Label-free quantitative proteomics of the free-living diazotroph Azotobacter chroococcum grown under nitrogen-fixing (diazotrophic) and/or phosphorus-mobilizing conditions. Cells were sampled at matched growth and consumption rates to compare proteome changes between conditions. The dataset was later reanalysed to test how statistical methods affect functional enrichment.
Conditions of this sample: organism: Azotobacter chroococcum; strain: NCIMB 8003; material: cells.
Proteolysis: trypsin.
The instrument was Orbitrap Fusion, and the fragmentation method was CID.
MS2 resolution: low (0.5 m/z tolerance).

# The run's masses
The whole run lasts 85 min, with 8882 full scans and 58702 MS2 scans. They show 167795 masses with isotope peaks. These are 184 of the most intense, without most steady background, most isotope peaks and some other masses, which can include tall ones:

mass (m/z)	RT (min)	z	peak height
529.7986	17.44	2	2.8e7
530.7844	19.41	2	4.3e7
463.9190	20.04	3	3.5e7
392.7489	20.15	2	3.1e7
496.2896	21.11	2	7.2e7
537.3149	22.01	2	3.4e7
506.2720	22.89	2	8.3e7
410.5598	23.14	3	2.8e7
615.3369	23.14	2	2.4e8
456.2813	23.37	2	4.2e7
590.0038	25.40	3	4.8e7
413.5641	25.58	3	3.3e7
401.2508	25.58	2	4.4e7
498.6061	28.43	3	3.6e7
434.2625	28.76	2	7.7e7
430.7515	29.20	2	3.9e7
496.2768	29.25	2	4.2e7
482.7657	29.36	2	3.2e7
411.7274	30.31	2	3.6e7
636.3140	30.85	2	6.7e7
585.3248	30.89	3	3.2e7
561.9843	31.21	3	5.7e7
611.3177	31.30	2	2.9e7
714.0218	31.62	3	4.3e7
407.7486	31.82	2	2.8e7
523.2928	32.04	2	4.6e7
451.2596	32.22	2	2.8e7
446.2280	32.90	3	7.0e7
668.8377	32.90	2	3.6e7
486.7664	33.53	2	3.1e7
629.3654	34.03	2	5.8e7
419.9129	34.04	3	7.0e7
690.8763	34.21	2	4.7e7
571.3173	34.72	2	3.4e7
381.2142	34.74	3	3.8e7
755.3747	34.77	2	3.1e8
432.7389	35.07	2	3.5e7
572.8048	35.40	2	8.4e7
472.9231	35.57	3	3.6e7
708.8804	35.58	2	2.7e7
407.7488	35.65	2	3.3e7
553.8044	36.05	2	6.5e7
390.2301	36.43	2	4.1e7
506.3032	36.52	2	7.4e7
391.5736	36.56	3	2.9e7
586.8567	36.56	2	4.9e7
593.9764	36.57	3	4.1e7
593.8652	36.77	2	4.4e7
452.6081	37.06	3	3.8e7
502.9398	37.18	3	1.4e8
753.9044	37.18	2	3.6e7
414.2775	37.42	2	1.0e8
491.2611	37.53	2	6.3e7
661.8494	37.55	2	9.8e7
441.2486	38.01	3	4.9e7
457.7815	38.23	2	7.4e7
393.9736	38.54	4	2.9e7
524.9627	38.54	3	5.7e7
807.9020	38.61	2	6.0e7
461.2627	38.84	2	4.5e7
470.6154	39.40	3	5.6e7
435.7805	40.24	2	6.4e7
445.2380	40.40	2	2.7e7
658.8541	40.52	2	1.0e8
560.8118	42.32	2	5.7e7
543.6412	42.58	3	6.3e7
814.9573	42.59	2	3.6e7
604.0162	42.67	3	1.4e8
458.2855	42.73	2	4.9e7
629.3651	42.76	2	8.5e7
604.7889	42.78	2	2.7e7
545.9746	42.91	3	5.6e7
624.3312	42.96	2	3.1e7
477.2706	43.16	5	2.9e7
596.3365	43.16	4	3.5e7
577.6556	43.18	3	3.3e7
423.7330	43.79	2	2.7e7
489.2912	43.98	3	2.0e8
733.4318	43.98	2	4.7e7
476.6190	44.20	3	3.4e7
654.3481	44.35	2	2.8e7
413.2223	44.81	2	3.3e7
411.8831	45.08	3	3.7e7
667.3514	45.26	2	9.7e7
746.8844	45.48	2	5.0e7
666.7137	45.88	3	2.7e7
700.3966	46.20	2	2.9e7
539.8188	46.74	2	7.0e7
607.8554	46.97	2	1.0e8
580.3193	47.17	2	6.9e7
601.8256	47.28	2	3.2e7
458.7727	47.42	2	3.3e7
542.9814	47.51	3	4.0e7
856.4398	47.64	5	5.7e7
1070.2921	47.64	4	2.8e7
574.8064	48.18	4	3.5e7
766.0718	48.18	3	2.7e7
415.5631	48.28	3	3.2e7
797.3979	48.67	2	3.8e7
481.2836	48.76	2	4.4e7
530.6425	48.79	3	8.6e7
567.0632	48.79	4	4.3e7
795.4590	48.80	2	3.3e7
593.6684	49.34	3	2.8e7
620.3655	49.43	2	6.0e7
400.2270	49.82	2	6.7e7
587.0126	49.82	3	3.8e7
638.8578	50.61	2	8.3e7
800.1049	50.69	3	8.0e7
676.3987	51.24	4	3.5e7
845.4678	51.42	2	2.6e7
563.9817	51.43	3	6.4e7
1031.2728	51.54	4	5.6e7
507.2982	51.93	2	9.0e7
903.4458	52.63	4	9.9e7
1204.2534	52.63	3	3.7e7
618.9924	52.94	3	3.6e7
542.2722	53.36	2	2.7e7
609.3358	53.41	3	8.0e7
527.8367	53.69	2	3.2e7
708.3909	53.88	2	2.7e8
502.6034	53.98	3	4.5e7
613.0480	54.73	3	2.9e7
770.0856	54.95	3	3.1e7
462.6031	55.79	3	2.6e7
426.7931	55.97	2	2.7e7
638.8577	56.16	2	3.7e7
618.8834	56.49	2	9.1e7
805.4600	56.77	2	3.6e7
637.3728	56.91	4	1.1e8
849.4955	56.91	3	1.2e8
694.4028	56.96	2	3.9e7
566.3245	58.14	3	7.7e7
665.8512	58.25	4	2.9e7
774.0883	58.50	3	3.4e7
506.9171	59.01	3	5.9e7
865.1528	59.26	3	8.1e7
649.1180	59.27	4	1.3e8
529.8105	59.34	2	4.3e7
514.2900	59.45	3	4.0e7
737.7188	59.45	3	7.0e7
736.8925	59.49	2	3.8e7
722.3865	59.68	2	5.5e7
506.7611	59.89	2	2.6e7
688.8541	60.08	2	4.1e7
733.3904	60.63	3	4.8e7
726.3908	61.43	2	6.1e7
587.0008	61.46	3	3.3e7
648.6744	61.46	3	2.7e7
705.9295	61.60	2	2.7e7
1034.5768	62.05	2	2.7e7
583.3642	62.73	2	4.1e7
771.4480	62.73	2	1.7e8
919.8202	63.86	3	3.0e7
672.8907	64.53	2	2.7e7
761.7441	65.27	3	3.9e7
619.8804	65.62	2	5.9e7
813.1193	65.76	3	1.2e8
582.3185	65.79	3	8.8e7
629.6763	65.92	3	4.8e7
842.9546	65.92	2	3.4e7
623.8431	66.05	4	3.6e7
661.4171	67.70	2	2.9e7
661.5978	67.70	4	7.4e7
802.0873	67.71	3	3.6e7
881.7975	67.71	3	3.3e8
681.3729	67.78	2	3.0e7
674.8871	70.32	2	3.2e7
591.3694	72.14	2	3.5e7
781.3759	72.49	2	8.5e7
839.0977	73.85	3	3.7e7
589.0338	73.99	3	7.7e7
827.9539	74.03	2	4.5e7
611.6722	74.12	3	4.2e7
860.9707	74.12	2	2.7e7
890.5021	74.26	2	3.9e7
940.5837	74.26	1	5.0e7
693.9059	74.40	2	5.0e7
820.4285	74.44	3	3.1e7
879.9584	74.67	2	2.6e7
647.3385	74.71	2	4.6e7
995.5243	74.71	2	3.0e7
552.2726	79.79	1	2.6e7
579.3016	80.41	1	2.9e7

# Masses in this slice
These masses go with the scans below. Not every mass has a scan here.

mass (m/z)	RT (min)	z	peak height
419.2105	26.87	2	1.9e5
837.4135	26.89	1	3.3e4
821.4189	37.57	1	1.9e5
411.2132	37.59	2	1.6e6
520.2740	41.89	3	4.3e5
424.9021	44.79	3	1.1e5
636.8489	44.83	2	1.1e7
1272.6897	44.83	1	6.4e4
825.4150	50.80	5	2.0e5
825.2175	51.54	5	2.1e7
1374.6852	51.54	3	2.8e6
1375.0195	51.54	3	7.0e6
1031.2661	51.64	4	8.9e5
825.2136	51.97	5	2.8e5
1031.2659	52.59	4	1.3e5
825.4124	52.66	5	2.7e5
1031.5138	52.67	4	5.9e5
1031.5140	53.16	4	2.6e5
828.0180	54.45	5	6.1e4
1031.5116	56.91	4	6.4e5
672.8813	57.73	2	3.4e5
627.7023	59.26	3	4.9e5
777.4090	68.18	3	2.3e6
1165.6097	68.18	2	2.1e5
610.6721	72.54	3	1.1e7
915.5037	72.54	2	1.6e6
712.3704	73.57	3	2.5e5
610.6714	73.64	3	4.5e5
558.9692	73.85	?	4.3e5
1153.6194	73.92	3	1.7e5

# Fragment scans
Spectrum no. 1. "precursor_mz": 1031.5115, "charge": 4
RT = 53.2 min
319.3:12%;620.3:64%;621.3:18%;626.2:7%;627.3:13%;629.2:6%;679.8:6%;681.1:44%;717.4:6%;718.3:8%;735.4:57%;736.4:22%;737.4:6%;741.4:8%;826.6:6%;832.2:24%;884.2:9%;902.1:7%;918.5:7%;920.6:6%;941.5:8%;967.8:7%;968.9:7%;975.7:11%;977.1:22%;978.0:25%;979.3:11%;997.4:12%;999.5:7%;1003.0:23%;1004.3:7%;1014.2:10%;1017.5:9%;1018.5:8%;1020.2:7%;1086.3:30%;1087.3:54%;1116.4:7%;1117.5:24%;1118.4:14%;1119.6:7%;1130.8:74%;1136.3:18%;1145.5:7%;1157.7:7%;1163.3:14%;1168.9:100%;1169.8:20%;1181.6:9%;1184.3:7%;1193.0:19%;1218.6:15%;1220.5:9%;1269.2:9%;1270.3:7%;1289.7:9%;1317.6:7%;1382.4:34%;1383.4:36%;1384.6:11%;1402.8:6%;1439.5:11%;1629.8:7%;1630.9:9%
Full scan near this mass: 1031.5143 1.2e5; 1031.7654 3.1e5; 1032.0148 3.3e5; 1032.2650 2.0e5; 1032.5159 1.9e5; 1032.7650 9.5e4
Matched peaks: {"319.3": "y3", "620.3": "y6", "735.4": "y7", "1117.5": "y11", "681.1": "y13++", "884.2": "y17++", "977.1": "y19++", "627.3": "b6", "1181.6": "b11", "1629.8": "b15", "979.3": "b18++", "1086.3": "b20++", "1317.6": "b25++", "1382.4": "b26++", "1003.0": "b28+++", "1168.9": "b33+++", "1269.2": "b36+++", "967.8": "y19-H2O++", "920.6": "b9-H2O", "832.2": "y24+++ or y8-H2O", "621.3": "y6 iso1", "736.4": "y7 iso1", "1118.4": "y11 iso1"}
Best match: ANAVRDVLVNEYGVEGNRVDSVGYGESRPVADN(+0.98)ATESGR [85%]

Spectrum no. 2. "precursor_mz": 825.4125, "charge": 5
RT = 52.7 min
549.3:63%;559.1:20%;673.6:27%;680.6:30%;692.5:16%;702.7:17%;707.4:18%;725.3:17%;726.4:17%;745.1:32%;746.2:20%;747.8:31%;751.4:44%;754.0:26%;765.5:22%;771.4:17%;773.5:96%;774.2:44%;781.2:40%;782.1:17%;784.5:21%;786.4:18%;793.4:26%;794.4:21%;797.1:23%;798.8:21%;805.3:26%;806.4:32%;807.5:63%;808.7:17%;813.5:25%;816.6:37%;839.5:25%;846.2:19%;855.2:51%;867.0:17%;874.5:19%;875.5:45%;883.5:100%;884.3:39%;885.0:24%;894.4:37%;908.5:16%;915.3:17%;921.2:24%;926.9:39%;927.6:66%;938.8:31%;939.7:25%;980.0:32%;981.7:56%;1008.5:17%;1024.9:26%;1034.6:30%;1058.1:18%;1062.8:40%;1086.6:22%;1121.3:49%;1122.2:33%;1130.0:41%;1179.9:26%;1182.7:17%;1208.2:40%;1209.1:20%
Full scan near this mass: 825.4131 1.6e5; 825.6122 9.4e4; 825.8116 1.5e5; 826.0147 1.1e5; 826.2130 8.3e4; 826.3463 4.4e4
Matched peaks: {"549.3": "y5", "745.1": "y14++", "926.9": "y27+++", "726.4": "b7", "839.5": "b8", "1182.7": "b11", "673.6": "b12++", "751.4": "b14++", "1086.6": "b20++", "1130.0": "b21++", "1179.9": "b22++", "1208.2": "b23++"}
Best match: ANAVRDVLVN(+0.98)EYGVEGNRVDSVGYGESRPVADNATESGR [65%]; ANAVRDVLVNEYGVEGN(+0.98)RVDSVGYGESRPVADNATESGR [15%]
The fragments leave the site open.

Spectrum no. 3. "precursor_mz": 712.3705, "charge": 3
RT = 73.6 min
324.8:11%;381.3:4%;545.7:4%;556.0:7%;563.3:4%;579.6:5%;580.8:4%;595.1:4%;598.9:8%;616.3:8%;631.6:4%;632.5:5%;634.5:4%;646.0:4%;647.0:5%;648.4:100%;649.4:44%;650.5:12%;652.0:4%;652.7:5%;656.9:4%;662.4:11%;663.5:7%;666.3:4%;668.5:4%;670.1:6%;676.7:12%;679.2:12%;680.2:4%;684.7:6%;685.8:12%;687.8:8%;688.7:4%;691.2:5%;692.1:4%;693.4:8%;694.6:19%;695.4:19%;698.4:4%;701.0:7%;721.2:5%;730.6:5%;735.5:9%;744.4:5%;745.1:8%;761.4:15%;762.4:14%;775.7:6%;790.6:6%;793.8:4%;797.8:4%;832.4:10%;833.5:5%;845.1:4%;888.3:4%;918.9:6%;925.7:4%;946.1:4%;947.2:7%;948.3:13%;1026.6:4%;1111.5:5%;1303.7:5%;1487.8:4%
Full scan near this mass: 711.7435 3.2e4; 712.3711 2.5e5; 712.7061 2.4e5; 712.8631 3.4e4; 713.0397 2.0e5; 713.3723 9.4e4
Matched peaks: {"648.4": "y5", "324.8": "y5++", "761.4": "y6", "381.3": "y6++", "832.4": "y7", "556.0": "y9++", "563.3": "b5", "662.4": "b6", "1303.7": "b11", "687.8": "b12++", "1487.8": "b13", "735.5": "b13-H2O++", "649.4": "y5 iso1", "833.5": "y7 iso1"}
Best match: GKTYLVDTFYDALPFEQK [90%]

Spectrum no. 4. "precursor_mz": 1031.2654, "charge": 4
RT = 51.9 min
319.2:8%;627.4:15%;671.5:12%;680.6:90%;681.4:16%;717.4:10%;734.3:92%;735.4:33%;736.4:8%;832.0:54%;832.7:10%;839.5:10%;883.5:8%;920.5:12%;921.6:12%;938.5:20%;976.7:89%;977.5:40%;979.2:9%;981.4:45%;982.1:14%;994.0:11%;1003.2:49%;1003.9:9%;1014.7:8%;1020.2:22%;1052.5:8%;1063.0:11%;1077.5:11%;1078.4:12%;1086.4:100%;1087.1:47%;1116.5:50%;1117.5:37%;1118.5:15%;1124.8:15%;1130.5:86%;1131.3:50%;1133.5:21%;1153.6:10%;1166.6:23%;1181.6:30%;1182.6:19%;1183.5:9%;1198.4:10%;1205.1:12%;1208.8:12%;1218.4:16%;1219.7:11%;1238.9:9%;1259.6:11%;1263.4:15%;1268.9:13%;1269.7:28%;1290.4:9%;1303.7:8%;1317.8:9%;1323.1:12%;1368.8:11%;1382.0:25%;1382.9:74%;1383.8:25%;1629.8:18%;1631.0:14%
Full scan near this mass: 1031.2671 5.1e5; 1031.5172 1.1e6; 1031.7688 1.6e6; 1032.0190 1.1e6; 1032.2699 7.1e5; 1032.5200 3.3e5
Against scan 1, this peptide measures about 0.98 Da lighter. Recurring here: that scan's b20++, b25++, b26++, b28+++, b36+++, y3, y13++ and y19++.
Matched peaks: {"319.2": "y3", "734.3": "y7", "1116.5": "y11", "680.6": "y13++", "883.5": "y17++", "976.7": "y19++", "1218.4": "y23++", "832.0": "y24+++", "981.4": "y28+++", "627.4": "b6", "839.5": "b8", "938.5": "b9", "1052.5": "b10", "1181.6": "b11", "1629.8": "b15", "979.2": "b18++", "1086.4": "b20++", "1317.8": "b25++", "1382.0": "b26++", "1003.2": "b28+++", "1130.5": "b32+++", "1268.9": "b36+++", "1153.6": "a11", "920.5": "b9-H2O or y9", "735.4": "y7 iso1", "1117.5": "y11 iso1", "1182.6": "b11 iso1", "1631.0": "b15 iso1"}
Best match: ANAVRDVLVNEYGVEGNRVDSVGYGESRPVADNATESGR [90%]

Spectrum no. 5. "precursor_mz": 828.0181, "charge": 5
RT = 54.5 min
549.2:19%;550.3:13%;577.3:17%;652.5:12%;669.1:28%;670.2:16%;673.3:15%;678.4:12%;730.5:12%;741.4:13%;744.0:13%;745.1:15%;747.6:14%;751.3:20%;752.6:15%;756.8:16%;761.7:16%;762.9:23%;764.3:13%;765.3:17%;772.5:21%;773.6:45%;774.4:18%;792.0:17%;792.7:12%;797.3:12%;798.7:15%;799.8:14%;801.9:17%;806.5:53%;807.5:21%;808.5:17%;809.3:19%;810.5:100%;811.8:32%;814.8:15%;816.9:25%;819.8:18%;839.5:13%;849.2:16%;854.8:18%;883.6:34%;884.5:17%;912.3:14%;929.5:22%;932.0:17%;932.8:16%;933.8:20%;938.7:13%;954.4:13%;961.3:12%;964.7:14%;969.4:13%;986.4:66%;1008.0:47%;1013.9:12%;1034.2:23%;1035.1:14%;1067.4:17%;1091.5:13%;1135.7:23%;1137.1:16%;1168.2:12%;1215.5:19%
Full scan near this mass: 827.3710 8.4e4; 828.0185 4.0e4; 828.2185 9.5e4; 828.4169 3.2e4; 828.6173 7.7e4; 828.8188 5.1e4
Matched peaks: {"549.2": "y5", "849.2": "y8", "773.6": "y15++", "1034.2": "y20++", "839.5": "b8", "810.5": "b23+++", "1008.0": "b28+++", "883.6": "b25+++ or y17++"}
Best match: ANAVRDVLVNEYGVE(+14.02)GNRVDSVGYGESRPVADNATESGR [10%]; ANAVRDVLVNEYGVEGNR(+14.02)VDSVGYGESRPVADNATESGR [10%]; ANAVRDVLVNE(+14.02)YGVEGNRVDSVGYGESRPVADNATESGR [10%]
The fragments leave the site open.

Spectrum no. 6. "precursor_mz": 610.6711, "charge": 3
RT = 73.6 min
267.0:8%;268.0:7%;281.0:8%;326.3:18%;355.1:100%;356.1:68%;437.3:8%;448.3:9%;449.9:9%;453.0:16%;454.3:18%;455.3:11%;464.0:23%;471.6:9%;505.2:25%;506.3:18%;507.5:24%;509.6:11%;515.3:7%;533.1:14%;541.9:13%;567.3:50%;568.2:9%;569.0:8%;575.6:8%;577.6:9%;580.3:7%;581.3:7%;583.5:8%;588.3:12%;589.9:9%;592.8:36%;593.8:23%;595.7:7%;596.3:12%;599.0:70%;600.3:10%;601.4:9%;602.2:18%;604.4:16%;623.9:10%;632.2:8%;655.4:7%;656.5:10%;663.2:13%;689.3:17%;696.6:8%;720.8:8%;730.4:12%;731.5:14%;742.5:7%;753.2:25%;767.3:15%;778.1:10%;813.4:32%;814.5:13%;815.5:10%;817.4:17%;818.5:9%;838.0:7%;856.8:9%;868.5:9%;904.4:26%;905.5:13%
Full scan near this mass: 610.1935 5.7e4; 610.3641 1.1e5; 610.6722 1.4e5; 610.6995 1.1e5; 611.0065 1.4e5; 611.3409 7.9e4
Matched peaks: {"326.3": "y3", "454.3": "y4", "567.3": "y5", "730.4": "y6", "817.4": "y7", "904.4": "y8", "453.0": "y8++", "580.3": "y11++", "742.5": "b7", "813.4": "b8", "464.0": "b9++", "507.5": "b10++", "632.2": "b12++", "689.3": "b13++", "838.0": "b16++", "437.3": "y4-NH3", "541.9": "b11-H2O++", "568.2": "y5 iso1", "814.5": "b8 iso1", "818.5": "y7 iso1", "905.5": "y8 iso1"}
Best match: LSNKDIAAISSYIQGLH [99%]

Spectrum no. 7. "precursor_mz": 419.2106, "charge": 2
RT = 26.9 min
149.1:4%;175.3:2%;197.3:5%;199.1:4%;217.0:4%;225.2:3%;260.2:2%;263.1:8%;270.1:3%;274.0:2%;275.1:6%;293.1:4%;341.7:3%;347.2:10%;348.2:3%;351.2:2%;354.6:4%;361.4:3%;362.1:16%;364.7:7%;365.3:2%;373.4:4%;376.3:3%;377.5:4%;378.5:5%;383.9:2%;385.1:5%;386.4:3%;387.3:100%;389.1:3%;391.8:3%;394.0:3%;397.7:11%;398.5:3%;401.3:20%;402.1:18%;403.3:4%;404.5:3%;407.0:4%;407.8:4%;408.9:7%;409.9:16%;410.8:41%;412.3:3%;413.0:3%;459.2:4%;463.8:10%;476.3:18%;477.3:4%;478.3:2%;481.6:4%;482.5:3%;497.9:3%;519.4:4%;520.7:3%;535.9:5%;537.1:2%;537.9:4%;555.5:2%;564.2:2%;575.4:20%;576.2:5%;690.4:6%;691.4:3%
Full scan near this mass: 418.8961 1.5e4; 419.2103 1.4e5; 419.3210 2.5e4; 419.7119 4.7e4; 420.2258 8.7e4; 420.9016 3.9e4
Matched peaks: {"260.2": "y2", "347.2": "y3", "476.3": "y4", "575.4": "y5", "690.4": "y6", "263.1": "b2", "362.1": "b3", "459.2": "y4-NH3", "477.3": "y4 iso1", "576.2": "y5 iso1"}
Best match: M(+15.99)DVESLK [99%]

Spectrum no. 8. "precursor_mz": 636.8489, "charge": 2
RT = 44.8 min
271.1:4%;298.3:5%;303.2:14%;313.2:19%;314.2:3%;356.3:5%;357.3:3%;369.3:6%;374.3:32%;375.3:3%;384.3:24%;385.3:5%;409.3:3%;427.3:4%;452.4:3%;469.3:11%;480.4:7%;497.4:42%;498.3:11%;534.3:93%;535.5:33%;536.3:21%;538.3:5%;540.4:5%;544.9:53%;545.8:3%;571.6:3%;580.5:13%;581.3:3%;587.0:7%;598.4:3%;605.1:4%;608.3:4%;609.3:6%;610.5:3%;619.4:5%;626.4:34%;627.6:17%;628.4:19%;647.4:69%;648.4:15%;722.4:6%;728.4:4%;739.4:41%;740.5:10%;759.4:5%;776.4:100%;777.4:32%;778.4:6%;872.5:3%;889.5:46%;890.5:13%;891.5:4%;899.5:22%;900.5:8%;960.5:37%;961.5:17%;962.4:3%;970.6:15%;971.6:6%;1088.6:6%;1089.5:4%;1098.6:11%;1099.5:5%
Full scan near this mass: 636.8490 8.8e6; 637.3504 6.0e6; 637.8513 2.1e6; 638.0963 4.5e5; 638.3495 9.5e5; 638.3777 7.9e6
Matched peaks: {"303.2": "y2", "374.3": "y3", "534.3": "y4", "647.4": "y5", "776.4": "y6", "889.5": "y7", "960.5": "y8", "1088.6": "y9", "544.9": "y9++", "580.5": "y10++", "313.2": "b3", "384.3": "b4", "497.4": "b5", "626.4": "b6", "739.4": "b7", "899.5": "b8", "970.6": "b9", "1098.6": "b10", "759.4": "y6-NH3", "872.5": "y7-NH3", "480.4": "b5-NH3", "608.3": "b6-H2O", "609.3": "b6-NH3", "722.4": "b7-NH3", "469.3": "a5", "598.4": "a6", "375.3": "y3 iso1", "385.3": "b4 iso1", "498.3": "b5 iso1", "648.4": "y5 iso1", "740.5": "b7 iso1", "777.4": "y6 iso1", "890.5": "y7 iso1", "900.5": "b8 iso1", "961.5": "y8 iso1", "971.6": "b9 iso1", "1089.5": "y9 iso1", "1099.5": "b10 iso1"}
Best match: IAQALELC(+57.02)AQR [99%]

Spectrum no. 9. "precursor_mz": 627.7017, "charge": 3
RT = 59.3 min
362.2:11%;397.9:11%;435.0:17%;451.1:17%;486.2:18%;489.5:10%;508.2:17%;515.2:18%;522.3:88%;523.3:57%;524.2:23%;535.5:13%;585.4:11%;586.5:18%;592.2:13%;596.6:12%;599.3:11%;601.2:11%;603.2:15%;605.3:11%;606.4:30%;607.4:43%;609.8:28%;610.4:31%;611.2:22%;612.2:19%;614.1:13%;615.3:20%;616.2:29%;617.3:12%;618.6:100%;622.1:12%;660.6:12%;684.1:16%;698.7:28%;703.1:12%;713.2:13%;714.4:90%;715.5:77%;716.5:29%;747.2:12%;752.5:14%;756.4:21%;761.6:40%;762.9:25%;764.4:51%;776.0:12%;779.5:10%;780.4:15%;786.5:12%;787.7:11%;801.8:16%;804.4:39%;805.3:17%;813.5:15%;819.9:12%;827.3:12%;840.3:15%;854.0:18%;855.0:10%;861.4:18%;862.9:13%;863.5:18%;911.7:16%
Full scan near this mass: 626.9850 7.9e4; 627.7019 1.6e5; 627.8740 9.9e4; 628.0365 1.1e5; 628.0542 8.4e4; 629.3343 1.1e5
Matched peaks: {"515.2": "y5", "586.5": "y6", "714.4": "y7", "813.5": "y8", "585.4": "y11++", "698.7": "y13++", "762.9": "y14++", "486.2": "b4", "599.3": "b5", "435.0": "b7++", "684.1": "b12++", "776.0": "b14++", "804.4": "b15++", "854.0": "b16++ or y16-H2O++"}
Best match: RAEEIIRAEVQAIAGVR [99%]

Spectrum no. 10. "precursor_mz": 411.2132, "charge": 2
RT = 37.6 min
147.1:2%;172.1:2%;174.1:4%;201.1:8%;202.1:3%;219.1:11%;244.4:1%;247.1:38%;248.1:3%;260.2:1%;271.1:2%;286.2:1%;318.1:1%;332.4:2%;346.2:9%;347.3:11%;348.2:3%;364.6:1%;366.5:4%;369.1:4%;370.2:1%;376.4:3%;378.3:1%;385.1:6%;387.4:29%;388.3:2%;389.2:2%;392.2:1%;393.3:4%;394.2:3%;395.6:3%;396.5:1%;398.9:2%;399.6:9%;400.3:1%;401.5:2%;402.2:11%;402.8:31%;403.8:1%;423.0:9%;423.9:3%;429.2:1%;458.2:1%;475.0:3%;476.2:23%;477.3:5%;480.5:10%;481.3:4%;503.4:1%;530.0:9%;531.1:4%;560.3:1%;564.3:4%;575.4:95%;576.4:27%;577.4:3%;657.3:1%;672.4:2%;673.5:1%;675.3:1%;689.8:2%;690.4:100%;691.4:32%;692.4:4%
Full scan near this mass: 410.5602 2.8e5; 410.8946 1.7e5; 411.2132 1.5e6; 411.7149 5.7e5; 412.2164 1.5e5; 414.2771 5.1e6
Compared with scan 7, the neutral mass is about 15.99 Da lighter. Shared peaks include scan 7's y3, y4, y5 and y6. Shifted by that mass: that scan's b2 to 247.1, b3 to 346.2.
Matched peaks: {"347.3": "y3", "476.2": "y4", "575.4": "y5", "690.4": "y6", "247.1": "b2", "346.2": "b3", "672.4": "y6-H2O", "219.1": "a2", "402.2": "prec-H2O++", "477.3": "y4 iso1", "576.4": "y5 iso1", "673.5": "y6-H2O iso1", "691.4": "y6 iso1"}
Best match: MDVESLK [99%]

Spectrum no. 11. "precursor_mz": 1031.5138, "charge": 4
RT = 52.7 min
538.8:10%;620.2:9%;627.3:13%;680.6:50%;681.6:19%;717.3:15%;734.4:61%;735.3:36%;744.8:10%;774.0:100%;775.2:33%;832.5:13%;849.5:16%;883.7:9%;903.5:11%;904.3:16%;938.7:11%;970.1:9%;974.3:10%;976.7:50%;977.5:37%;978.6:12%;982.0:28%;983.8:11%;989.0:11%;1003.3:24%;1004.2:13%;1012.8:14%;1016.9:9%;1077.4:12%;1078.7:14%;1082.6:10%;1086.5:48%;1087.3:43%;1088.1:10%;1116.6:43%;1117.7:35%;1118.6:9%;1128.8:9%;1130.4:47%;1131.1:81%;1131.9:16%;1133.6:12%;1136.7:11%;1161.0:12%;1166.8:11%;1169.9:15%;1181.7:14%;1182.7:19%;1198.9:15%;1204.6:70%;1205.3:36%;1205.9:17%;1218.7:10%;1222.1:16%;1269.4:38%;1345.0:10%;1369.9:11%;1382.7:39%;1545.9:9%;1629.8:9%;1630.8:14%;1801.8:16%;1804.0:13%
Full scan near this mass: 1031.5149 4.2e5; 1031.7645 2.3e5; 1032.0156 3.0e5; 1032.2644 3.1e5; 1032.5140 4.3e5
Matched peaks: {"620.2": "y6", "734.4": "y7", "849.5": "y8", "1116.6": "y11", "680.6": "y13++", "744.8": "y14++", "1545.9": "y15", "883.7": "y17++", "976.7": "y19++", "1133.6": "y32+++", "1204.6": "y34+++", "627.3": "b6", "938.7": "b9", "1181.7": "b11", "1629.8": "b15", "1801.8": "b17", "1086.5": "b20++", "1130.4": "b21++", "1382.7": "b26++", "1269.4": "b36+++", "903.5": "y9-NH3", "735.3": "y7 iso1", "1117.7": "y11 iso1"}
Best match: ANAVRDVLVNEYGVEGN(+0.98)RVDSVGYGESRPVADNATESGR [35%]; ANAVRDVLVN(+0.98)EYGVEGNRVDSVGYGESRPVADNATESGR [30%]; ANAVRDVLVNEYGVEGNRVDSVGYGESRPVADN(+0.98)ATESGR [15%]; AN(+0.98)AVRDVLVNEYGVEGNRVDSVGYGESRPVADNATESGR [5%]
The fragments leave the site open.

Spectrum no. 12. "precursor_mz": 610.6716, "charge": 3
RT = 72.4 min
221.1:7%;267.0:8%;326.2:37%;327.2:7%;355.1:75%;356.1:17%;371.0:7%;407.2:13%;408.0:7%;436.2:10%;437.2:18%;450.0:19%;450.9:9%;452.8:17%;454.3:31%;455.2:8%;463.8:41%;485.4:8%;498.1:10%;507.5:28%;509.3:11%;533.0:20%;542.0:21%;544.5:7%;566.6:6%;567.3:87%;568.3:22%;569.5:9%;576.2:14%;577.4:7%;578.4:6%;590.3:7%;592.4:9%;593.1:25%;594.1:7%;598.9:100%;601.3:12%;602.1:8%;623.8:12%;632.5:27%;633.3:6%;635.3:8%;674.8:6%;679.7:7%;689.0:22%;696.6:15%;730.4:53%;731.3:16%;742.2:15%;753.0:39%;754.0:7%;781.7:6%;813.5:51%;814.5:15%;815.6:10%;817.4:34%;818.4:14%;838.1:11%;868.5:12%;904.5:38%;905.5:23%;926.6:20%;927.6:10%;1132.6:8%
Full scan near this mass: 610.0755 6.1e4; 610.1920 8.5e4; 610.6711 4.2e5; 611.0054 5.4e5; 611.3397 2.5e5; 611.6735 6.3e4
The same precursor as scan 6. The peaks in common include that scan's b16++, y3, y4, y5, y6, y7, y8 and y8++.
Matched peaks: {"326.2": "y3", "454.3": "y4", "567.3": "y5", "730.4": "y6", "817.4": "y7", "904.5": "y8", "452.8": "y8++", "509.3": "y9++", "813.5": "b8", "407.2": "b8++", "926.6": "b9", "463.8": "b9++", "507.5": "b10++", "632.5": "b12++", "689.0": "b13++", "753.0": "b14++", "781.7": "b15++", "838.1": "b16++", "436.2": "y4-H2O", "437.2": "y4-NH3", "542.0": "b11-H2O++", "455.2": "y4 iso1", "568.3": "y5 iso1", "731.3": "y6 iso1", "814.5": "b8 iso1", "818.4": "y7 iso1", "905.5": "y8 iso1", "927.6": "b9 iso1"}
Best match: LSNKDIAAISSYIQGLH [99%]

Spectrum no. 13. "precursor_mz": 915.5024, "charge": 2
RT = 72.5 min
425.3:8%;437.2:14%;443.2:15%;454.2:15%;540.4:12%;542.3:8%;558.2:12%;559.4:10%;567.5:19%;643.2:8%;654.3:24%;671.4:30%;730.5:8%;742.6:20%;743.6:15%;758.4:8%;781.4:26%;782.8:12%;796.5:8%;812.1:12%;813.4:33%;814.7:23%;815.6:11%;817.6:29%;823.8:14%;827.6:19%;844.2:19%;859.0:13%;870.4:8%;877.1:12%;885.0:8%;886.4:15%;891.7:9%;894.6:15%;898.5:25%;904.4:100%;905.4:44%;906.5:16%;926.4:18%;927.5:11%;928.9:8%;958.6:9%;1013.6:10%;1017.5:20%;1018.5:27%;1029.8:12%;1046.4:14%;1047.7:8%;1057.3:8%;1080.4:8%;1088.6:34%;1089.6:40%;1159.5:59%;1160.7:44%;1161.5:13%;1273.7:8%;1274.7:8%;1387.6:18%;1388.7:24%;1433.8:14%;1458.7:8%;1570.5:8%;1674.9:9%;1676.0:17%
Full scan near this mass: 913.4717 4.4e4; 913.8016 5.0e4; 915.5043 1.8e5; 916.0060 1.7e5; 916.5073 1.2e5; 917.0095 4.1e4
Same neutral mass as scan 6, in a different charge state. The peaks in common include that scan's b7, b8, y4, y5, y6, y7 and y8.
Matched peaks: {"454.2": "y4", "567.5": "y5", "730.5": "y6", "817.6": "y7", "904.4": "y8", "1017.5": "y9", "1088.6": "y10", "1159.5": "y11", "1387.6": "y13", "758.4": "y14++", "859.0": "y16++", "443.2": "b4", "558.2": "b5", "671.4": "b6", "742.6": "b7", "813.4": "b8", "926.4": "b9", "1013.6": "b10", "781.4": "b15++", "1674.9": "b16", "437.2": "y4-NH3", "886.4": "y8-H2O", "425.3": "b4-H2O", "540.4": "b5-H2O", "654.3": "b6-NH3", "796.5": "b8-NH3", "643.2": "a6", "898.5": "a9", "905.4": "y8 iso1", "927.5": "b9 iso1", "1160.7": "y11 iso1"}
Best match: LSNKDIAAISSYIQGLH [99%]

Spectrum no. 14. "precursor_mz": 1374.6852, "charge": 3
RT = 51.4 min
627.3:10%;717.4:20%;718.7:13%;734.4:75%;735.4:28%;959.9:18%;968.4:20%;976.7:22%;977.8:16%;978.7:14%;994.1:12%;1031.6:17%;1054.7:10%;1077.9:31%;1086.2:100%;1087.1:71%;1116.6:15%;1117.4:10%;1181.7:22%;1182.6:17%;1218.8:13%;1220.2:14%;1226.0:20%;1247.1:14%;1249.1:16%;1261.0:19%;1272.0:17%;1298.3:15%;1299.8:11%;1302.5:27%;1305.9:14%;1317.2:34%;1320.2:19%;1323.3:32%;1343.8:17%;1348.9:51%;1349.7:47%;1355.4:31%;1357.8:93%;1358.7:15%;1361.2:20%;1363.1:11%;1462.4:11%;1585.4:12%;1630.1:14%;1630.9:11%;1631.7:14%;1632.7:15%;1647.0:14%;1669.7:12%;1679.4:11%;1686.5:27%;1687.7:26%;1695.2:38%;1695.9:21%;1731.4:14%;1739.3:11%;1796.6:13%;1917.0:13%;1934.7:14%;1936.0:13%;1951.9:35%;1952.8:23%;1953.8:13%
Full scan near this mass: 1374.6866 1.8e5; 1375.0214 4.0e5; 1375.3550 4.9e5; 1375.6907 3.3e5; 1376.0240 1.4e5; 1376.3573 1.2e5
Same neutral mass as scan 4, at another charge and at about the same time. The peaks in common include that scan's b6, b11, b15, b20++, y7, y11, y19++ and y23++.
Matched peaks: {"734.4": "y7", "1116.6": "y11", "1951.9": "y19", "976.7": "y19++", "1218.8": "y23++", "1247.1": "y24++", "1361.2": "y26++", "627.3": "b6", "1181.7": "b11", "1630.1": "b15", "1086.2": "b20++", "1695.2": "b32++", "1462.4": "y28-H2O++", "735.4": "y7 iso1", "1117.4": "y11 iso1", "1182.6": "b11 iso1", "1630.9": "b15 iso1", "1952.8": "y19 iso1"}
Best match: ANAVRDVLVNEYGVEGNRVDSVGYGESRPVADNATESGR [90%]

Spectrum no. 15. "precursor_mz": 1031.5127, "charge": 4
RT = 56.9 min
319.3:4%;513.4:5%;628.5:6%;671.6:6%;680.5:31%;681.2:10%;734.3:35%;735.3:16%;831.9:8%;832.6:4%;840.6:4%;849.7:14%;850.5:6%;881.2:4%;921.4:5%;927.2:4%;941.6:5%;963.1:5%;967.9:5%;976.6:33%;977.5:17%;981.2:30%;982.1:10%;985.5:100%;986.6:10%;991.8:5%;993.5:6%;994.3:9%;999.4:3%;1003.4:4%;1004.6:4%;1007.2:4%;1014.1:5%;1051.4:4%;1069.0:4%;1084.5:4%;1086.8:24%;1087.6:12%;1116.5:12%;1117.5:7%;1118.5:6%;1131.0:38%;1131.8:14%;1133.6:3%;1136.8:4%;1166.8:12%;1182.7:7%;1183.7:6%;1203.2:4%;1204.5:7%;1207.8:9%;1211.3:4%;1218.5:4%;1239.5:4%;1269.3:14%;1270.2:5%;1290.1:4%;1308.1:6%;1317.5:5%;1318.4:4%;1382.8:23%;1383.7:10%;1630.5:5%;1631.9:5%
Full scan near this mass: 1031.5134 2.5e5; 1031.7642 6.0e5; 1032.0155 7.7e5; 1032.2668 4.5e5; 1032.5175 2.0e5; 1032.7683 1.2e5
Same precursor as scan 1, but 4 min later. A modification may sit on another residue here, which would move the fragments between the two sites. Shared peaks include that scan's b26++, b36+++, y3 and y19++.
Matched peaks: {"319.3": "y3", "734.3": "y7", "849.7": "y8", "1116.5": "y11", "680.5": "y13++", "976.6": "y19++", "1218.5": "y23++", "831.9": "y24+++", "981.2": "y28+++", "513.4": "b5", "628.5": "b6", "840.6": "b8", "1182.7": "b11", "1086.8": "b20++", "1382.8": "b26++", "1131.0": "b32+++", "1269.3": "b36+++", "735.3": "y7 iso1", "850.5": "y8 iso1", "1117.5": "y11 iso1", "1183.7": "b11 iso1"}
Best match: AN(+0.98)AVRDVLVNEYGVEGNRVDSVGYGESRPVADNATESGR [70%]; ANAVRDVLVN(+0.98)EYGVEGNRVDSVGYGESRPVADNATESGR [10%]
The fragments leave the site open.

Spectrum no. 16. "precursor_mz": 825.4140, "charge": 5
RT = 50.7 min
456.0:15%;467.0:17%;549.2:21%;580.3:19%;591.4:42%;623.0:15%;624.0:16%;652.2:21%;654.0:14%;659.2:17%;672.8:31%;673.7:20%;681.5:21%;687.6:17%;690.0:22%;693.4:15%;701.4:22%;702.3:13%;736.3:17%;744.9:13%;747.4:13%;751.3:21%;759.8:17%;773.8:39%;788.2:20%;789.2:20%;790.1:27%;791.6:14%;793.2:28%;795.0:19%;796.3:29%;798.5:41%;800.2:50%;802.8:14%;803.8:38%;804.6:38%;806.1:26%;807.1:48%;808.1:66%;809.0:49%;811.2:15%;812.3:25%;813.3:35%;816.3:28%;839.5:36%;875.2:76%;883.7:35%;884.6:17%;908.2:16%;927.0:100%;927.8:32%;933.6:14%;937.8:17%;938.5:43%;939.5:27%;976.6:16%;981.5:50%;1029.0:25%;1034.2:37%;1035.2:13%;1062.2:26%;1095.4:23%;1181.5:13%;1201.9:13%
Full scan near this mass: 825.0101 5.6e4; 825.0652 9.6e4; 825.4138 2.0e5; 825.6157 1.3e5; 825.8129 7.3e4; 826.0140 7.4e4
Matched peaks: {"549.2": "y5", "744.9": "y14++", "883.7": "y17++", "976.6": "y19++", "1034.2": "y20++", "927.0": "y27+++", "981.5": "y28+++", "839.5": "b8", "938.5": "b9", "1181.5": "b11", "591.4": "b11++", "672.8": "b12++", "701.4": "b13++", "939.5": "b9 iso1"}
Best match: ANAVRDVLVNEYGVEGNRVDSVGYGESRPVADNATESGR as its M+1 isotope [65%]; ANAVRDVLVNEYGVEGN(+0.98)RVDSVGYGESRPVADNATESGR [10%]; ANAVRDVLVNEYGVEGNRVDSVGYGESRPVADN(+0.98)ATESGR [10%]

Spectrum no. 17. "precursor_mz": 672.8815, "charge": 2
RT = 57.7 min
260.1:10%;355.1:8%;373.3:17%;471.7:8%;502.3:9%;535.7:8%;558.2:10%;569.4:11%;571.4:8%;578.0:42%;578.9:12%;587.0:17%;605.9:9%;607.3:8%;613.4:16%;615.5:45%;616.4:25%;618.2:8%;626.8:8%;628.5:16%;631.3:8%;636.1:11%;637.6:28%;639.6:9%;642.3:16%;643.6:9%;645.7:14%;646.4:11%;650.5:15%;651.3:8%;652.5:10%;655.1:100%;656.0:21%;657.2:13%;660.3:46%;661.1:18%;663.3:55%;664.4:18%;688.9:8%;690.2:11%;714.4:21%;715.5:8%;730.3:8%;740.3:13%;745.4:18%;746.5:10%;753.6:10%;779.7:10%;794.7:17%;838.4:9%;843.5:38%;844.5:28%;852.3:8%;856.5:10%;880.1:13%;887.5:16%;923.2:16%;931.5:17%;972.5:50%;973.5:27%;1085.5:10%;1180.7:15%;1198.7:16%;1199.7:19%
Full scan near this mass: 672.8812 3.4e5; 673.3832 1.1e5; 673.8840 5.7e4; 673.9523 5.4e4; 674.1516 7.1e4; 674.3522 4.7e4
Matched peaks: {"260.1": "y2", "615.5": "y5", "714.4": "y6", "843.5": "y7", "972.5": "y8", "587.0": "y10++", "637.6": "y11++", "502.3": "b5", "631.3": "b6", "730.3": "b7", "1085.5": "b10", "1198.7": "b11", "578.0": "y10-H2O++", "355.1": "b4-H2O", "1180.7": "b11-H2O", "373.3": "b4 or y3", "715.5": "y6 iso1", "973.5": "y8 iso1"}
Best match: ATTVEEVNQLLK [99%]

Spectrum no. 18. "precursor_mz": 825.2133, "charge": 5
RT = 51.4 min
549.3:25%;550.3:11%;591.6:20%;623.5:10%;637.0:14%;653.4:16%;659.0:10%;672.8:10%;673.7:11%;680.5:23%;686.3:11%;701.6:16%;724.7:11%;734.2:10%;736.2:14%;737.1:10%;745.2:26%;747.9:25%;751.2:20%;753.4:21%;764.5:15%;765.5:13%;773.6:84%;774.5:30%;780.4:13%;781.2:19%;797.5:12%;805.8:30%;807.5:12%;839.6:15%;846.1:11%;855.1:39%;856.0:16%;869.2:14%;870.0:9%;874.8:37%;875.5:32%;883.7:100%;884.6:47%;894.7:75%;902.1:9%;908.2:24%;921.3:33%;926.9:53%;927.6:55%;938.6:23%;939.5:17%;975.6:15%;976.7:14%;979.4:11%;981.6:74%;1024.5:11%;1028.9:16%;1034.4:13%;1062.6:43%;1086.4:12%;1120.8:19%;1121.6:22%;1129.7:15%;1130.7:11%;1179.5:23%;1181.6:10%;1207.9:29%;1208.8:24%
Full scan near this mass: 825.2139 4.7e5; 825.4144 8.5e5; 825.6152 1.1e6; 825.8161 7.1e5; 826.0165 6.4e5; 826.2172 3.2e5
Same neutral mass as scan 4, in a different charge state. Recurring here: scan 4's b8, b9, b11, y7 and y17++.
Matched peaks: {"549.3": "y5", "734.2": "y7", "773.6": "y15++", "855.1": "y16++", "883.7": "y17++", "874.8": "y25+++", "926.9": "y27+++", "839.6": "b8", "938.6": "b9", "1181.6": "b11", "591.6": "b11++", "701.6": "b13++", "751.2": "b14++", "1028.9": "b19++", "1129.7": "b21++", "1207.9": "b23++", "805.8": "b23+++", "550.3": "y5 iso1", "939.5": "b9 iso1"}
Best match: ANAVRDVLVNEYGVEGNRVDSVGYGESRPVADNATESGR [99%]

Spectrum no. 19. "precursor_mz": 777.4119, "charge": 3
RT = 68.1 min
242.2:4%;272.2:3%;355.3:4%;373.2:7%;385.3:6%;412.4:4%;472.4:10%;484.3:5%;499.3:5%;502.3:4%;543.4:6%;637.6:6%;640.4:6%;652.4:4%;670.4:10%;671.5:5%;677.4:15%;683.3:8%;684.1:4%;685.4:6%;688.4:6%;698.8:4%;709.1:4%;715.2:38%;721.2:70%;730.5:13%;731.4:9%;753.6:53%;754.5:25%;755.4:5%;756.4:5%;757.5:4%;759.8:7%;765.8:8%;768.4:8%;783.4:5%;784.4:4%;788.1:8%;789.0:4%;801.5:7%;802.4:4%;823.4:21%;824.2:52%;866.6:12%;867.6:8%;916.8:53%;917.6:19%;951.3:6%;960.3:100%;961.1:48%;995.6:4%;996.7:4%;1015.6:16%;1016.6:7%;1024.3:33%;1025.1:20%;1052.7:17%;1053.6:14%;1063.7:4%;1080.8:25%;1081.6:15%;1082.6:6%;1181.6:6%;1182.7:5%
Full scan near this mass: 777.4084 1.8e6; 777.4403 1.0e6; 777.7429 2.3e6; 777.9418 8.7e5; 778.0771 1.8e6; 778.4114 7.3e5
Matched peaks: {"373.2": "y3", "472.4": "y4", "543.4": "y5", "272.2": "y5++", "640.4": "y6", "768.4": "y7", "637.6": "y11++", "730.5": "y13++", "788.1": "y14++", "823.4": "y15++", "916.8": "y16++", "960.3": "y17++", "1024.3": "y18++", "683.3": "y18+++", "1080.8": "y19++", "412.4": "b4", "499.3": "b5", "685.4": "b6", "756.4": "b7", "355.3": "y3-H2O"}
Best match: AVLQSWADGEWFTAKPAVPEK [99%]

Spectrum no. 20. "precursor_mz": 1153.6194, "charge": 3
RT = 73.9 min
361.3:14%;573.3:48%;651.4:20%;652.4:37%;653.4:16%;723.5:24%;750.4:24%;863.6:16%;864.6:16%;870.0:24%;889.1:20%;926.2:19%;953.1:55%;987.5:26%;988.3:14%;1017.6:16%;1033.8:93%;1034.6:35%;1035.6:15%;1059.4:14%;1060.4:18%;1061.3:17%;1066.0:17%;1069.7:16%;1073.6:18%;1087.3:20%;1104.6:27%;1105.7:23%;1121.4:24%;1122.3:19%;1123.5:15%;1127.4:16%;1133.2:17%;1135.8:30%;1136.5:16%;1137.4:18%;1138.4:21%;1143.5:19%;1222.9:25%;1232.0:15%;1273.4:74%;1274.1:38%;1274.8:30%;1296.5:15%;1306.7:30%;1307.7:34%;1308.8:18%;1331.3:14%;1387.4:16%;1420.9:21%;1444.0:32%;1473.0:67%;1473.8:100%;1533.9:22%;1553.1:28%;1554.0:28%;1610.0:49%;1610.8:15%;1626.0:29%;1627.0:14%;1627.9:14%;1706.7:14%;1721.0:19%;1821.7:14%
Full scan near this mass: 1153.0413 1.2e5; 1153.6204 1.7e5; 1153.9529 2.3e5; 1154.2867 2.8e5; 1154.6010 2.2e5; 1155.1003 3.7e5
Matched peaks: {"361.3": "y3", "573.3": "y5", "987.5": "y9", "1143.5": "y11", "1626.0": "y17", "870.0": "y18++", "1060.4": "y22++", "1138.4": "y23++", "1473.0": "y30++", "1553.1": "y31++", "1721.0": "b16", "1444.0": "b29++", "651.4": "b6-H2O", "652.4": "b6-NH3", "1069.7": "b10 or y10-NH3", "1073.6": "b21++ or y32+++", "653.4": "b6-NH3 iso1", "988.3": "y9 iso1", "1627.0": "y17 iso1"}
Best match: IQIC(+57.02)PGEAEADRPALVIGPGTGLGVSTLLPDGER [90%]

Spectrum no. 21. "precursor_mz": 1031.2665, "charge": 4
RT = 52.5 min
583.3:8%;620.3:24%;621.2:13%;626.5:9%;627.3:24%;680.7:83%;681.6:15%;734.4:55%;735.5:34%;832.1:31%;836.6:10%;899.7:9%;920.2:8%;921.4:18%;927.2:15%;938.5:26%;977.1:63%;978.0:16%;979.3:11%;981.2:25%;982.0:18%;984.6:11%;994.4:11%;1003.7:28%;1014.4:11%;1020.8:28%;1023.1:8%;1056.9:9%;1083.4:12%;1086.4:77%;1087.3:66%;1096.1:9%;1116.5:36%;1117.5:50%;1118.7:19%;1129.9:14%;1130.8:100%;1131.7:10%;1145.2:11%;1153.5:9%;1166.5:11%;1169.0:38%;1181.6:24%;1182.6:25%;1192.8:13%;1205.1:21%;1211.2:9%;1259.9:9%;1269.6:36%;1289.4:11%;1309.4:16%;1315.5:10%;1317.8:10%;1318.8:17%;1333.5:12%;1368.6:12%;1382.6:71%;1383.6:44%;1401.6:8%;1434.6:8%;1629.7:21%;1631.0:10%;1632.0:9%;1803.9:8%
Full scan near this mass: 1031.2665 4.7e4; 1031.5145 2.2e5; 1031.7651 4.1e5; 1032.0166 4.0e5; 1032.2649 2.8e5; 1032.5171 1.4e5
Same neutral mass as scan 14, in a different charge state. The peaks in common include that scan's b6, b11, b15, b20++, y7 and y11.
Matched peaks: {"620.3": "y6", "734.4": "y7", "1116.5": "y11", "1083.4": "y21++", "832.1": "y24+++", "981.2": "y28+++", "627.3": "b6", "938.5": "b9", "1181.6": "b11", "1401.6": "b13", "1629.7": "b15", "979.3": "b18++", "1086.4": "b20++", "1129.9": "b21++", "1317.8": "b25++", "1382.6": "b26++", "1289.4": "b24++ or y36+++", "621.2": "y6 iso1"}
Best match: ANAVRDVLVNEYGVEGNRVDSVGYGESRPVADNATESGR [90%]

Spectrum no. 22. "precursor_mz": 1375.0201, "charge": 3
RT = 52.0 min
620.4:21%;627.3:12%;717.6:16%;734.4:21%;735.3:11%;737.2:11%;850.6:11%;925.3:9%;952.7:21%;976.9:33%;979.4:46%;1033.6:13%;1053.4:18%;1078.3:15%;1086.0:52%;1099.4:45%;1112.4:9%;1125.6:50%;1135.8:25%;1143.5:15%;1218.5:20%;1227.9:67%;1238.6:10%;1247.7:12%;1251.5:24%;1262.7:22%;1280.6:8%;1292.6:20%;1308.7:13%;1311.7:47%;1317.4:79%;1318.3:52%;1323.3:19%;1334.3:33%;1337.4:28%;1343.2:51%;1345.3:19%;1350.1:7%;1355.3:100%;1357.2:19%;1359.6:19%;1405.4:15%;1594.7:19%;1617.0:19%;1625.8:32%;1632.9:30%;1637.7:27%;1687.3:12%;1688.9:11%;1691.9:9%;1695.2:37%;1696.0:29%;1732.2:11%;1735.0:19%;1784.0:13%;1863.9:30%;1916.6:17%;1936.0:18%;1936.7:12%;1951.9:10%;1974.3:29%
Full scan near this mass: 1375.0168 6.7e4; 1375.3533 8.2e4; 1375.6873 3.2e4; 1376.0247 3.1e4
Matched peaks: {"620.4": "y6", "734.4": "y7", "1359.6": "y13", "1951.9": "y19", "976.9": "y19++", "1218.5": "y23++", "1311.7": "y25++", "627.3": "b6", "979.4": "b18++", "1086.0": "b20++", "1637.7": "b31++", "1695.2": "b32++", "1974.3": "b38++", "1308.7": "b25-H2O++", "735.3": "y7 iso1"}
Best match: ANAVRDVLVNEYGVEGNRVDSVGYGESRPVADNATESGR as its M+1 isotope [80%]

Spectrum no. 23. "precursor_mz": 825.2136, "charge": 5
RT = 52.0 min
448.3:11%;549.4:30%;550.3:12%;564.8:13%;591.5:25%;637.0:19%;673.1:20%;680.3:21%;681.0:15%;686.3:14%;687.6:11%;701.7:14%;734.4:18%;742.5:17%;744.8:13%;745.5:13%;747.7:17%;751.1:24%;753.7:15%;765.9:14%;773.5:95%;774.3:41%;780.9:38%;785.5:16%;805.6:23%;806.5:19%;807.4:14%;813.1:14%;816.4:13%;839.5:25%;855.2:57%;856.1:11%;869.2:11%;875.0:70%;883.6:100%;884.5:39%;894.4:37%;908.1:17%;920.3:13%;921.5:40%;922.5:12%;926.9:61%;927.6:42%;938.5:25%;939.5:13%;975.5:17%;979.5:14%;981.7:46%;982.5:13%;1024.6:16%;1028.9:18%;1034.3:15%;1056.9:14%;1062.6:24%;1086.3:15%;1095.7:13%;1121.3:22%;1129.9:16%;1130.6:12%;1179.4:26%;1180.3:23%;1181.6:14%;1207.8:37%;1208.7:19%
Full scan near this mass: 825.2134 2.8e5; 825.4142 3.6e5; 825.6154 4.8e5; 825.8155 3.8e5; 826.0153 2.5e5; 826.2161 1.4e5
Same neutral mass as scan 4, at another charge and at about the same time. Shared peaks include scan 4's b8, b9, b11, b20++, y7 and y17++.
Matched peaks: {"448.3": "y4", "549.4": "y5", "734.4": "y7", "920.3": "y9", "773.5": "y15++", "855.2": "y16++", "883.6": "y17++", "1034.3": "y20++", "875.0": "y25+++", "926.9": "y27+++", "839.5": "b8", "938.5": "b9", "1181.6": "b11", "591.5": "b11++", "673.1": "b12++", "701.7": "b13++", "751.1": "b14++", "1028.9": "b19++", "1086.3": "b20++", "1129.9": "b21++", "1179.4": "b22++", "1207.8": "b23++", "550.3": "y5 iso1", "939.5": "b9 iso1"}
Best match: ANAVRDVLVNEYGVEGNRVDSVGYGESRPVADNATESGR [99%]

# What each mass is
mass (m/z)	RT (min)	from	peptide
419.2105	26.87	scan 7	M(+15.99)DVESLK
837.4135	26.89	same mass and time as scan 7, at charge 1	M(+15.99)DVESLK
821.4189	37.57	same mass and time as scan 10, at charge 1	MDVESLK
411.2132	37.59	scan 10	MDVESLK
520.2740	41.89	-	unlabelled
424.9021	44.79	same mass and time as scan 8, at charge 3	IAQALELC(+57.02)AQR
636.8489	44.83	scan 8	IAQALELC(+57.02)AQR
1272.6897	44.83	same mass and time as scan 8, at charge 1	IAQALELC(+57.02)AQR
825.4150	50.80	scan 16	ANAVRDVLVNEYGVEGNRVDSVGYGESRPVADNATESGR as its M+1 isotope (modification uncertain)
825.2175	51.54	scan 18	ANAVRDVLVNEYGVEGNRVDSVGYGESRPVADNATESGR
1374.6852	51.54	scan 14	ANAVRDVLVNEYGVEGNRVDSVGYGESRPVADNATESGR
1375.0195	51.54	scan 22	ANAVRDVLVNEYGVEGNRVDSVGYGESRPVADNATESGR as its M+1 isotope (uncertain)
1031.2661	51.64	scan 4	ANAVRDVLVNEYGVEGNRVDSVGYGESRPVADNATESGR
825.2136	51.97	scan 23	ANAVRDVLVNEYGVEGNRVDSVGYGESRPVADNATESGR
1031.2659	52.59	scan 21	ANAVRDVLVNEYGVEGNRVDSVGYGESRPVADNATESGR
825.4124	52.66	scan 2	ANAVRDVLVN(+0.98)EYGVEGNRVDSVGYGESRPVADNATESGR (uncertain)
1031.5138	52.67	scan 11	ANAVRDVLVNEYGVEGN(+0.98)RVDSVGYGESRPVADNATESGR (only a guess)
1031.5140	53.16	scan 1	ANAVRDVLVNEYGVEGNRVDSVGYGESRPVADN(+0.98)ATESGR
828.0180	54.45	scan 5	ANAVRDVLVNEYGVE(+14.02)GNRVDSVGYGESRPVADNATESGR (only a guess)
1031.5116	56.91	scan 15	AN(+0.98)AVRDVLVNEYGVEGNRVDSVGYGESRPVADNATESGR (uncertain)
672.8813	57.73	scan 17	ATTVEEVNQLLK
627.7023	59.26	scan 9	RAEEIIRAEVQAIAGVR
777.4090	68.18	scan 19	AVLQSWADGEWFTAKPAVPEK
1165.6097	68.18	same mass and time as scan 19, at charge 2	AVLQSWADGEWFTAKPAVPEK
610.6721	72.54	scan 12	LSNKDIAAISSYIQGLH
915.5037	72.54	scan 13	LSNKDIAAISSYIQGLH
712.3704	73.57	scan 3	GKTYLVDTFYDALPFEQK
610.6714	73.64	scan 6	LSNKDIAAISSYIQGLH
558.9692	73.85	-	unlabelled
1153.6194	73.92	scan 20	IQIC(+57.02)PGEAEADRPALVIGPGTGLGVSTLLPDGER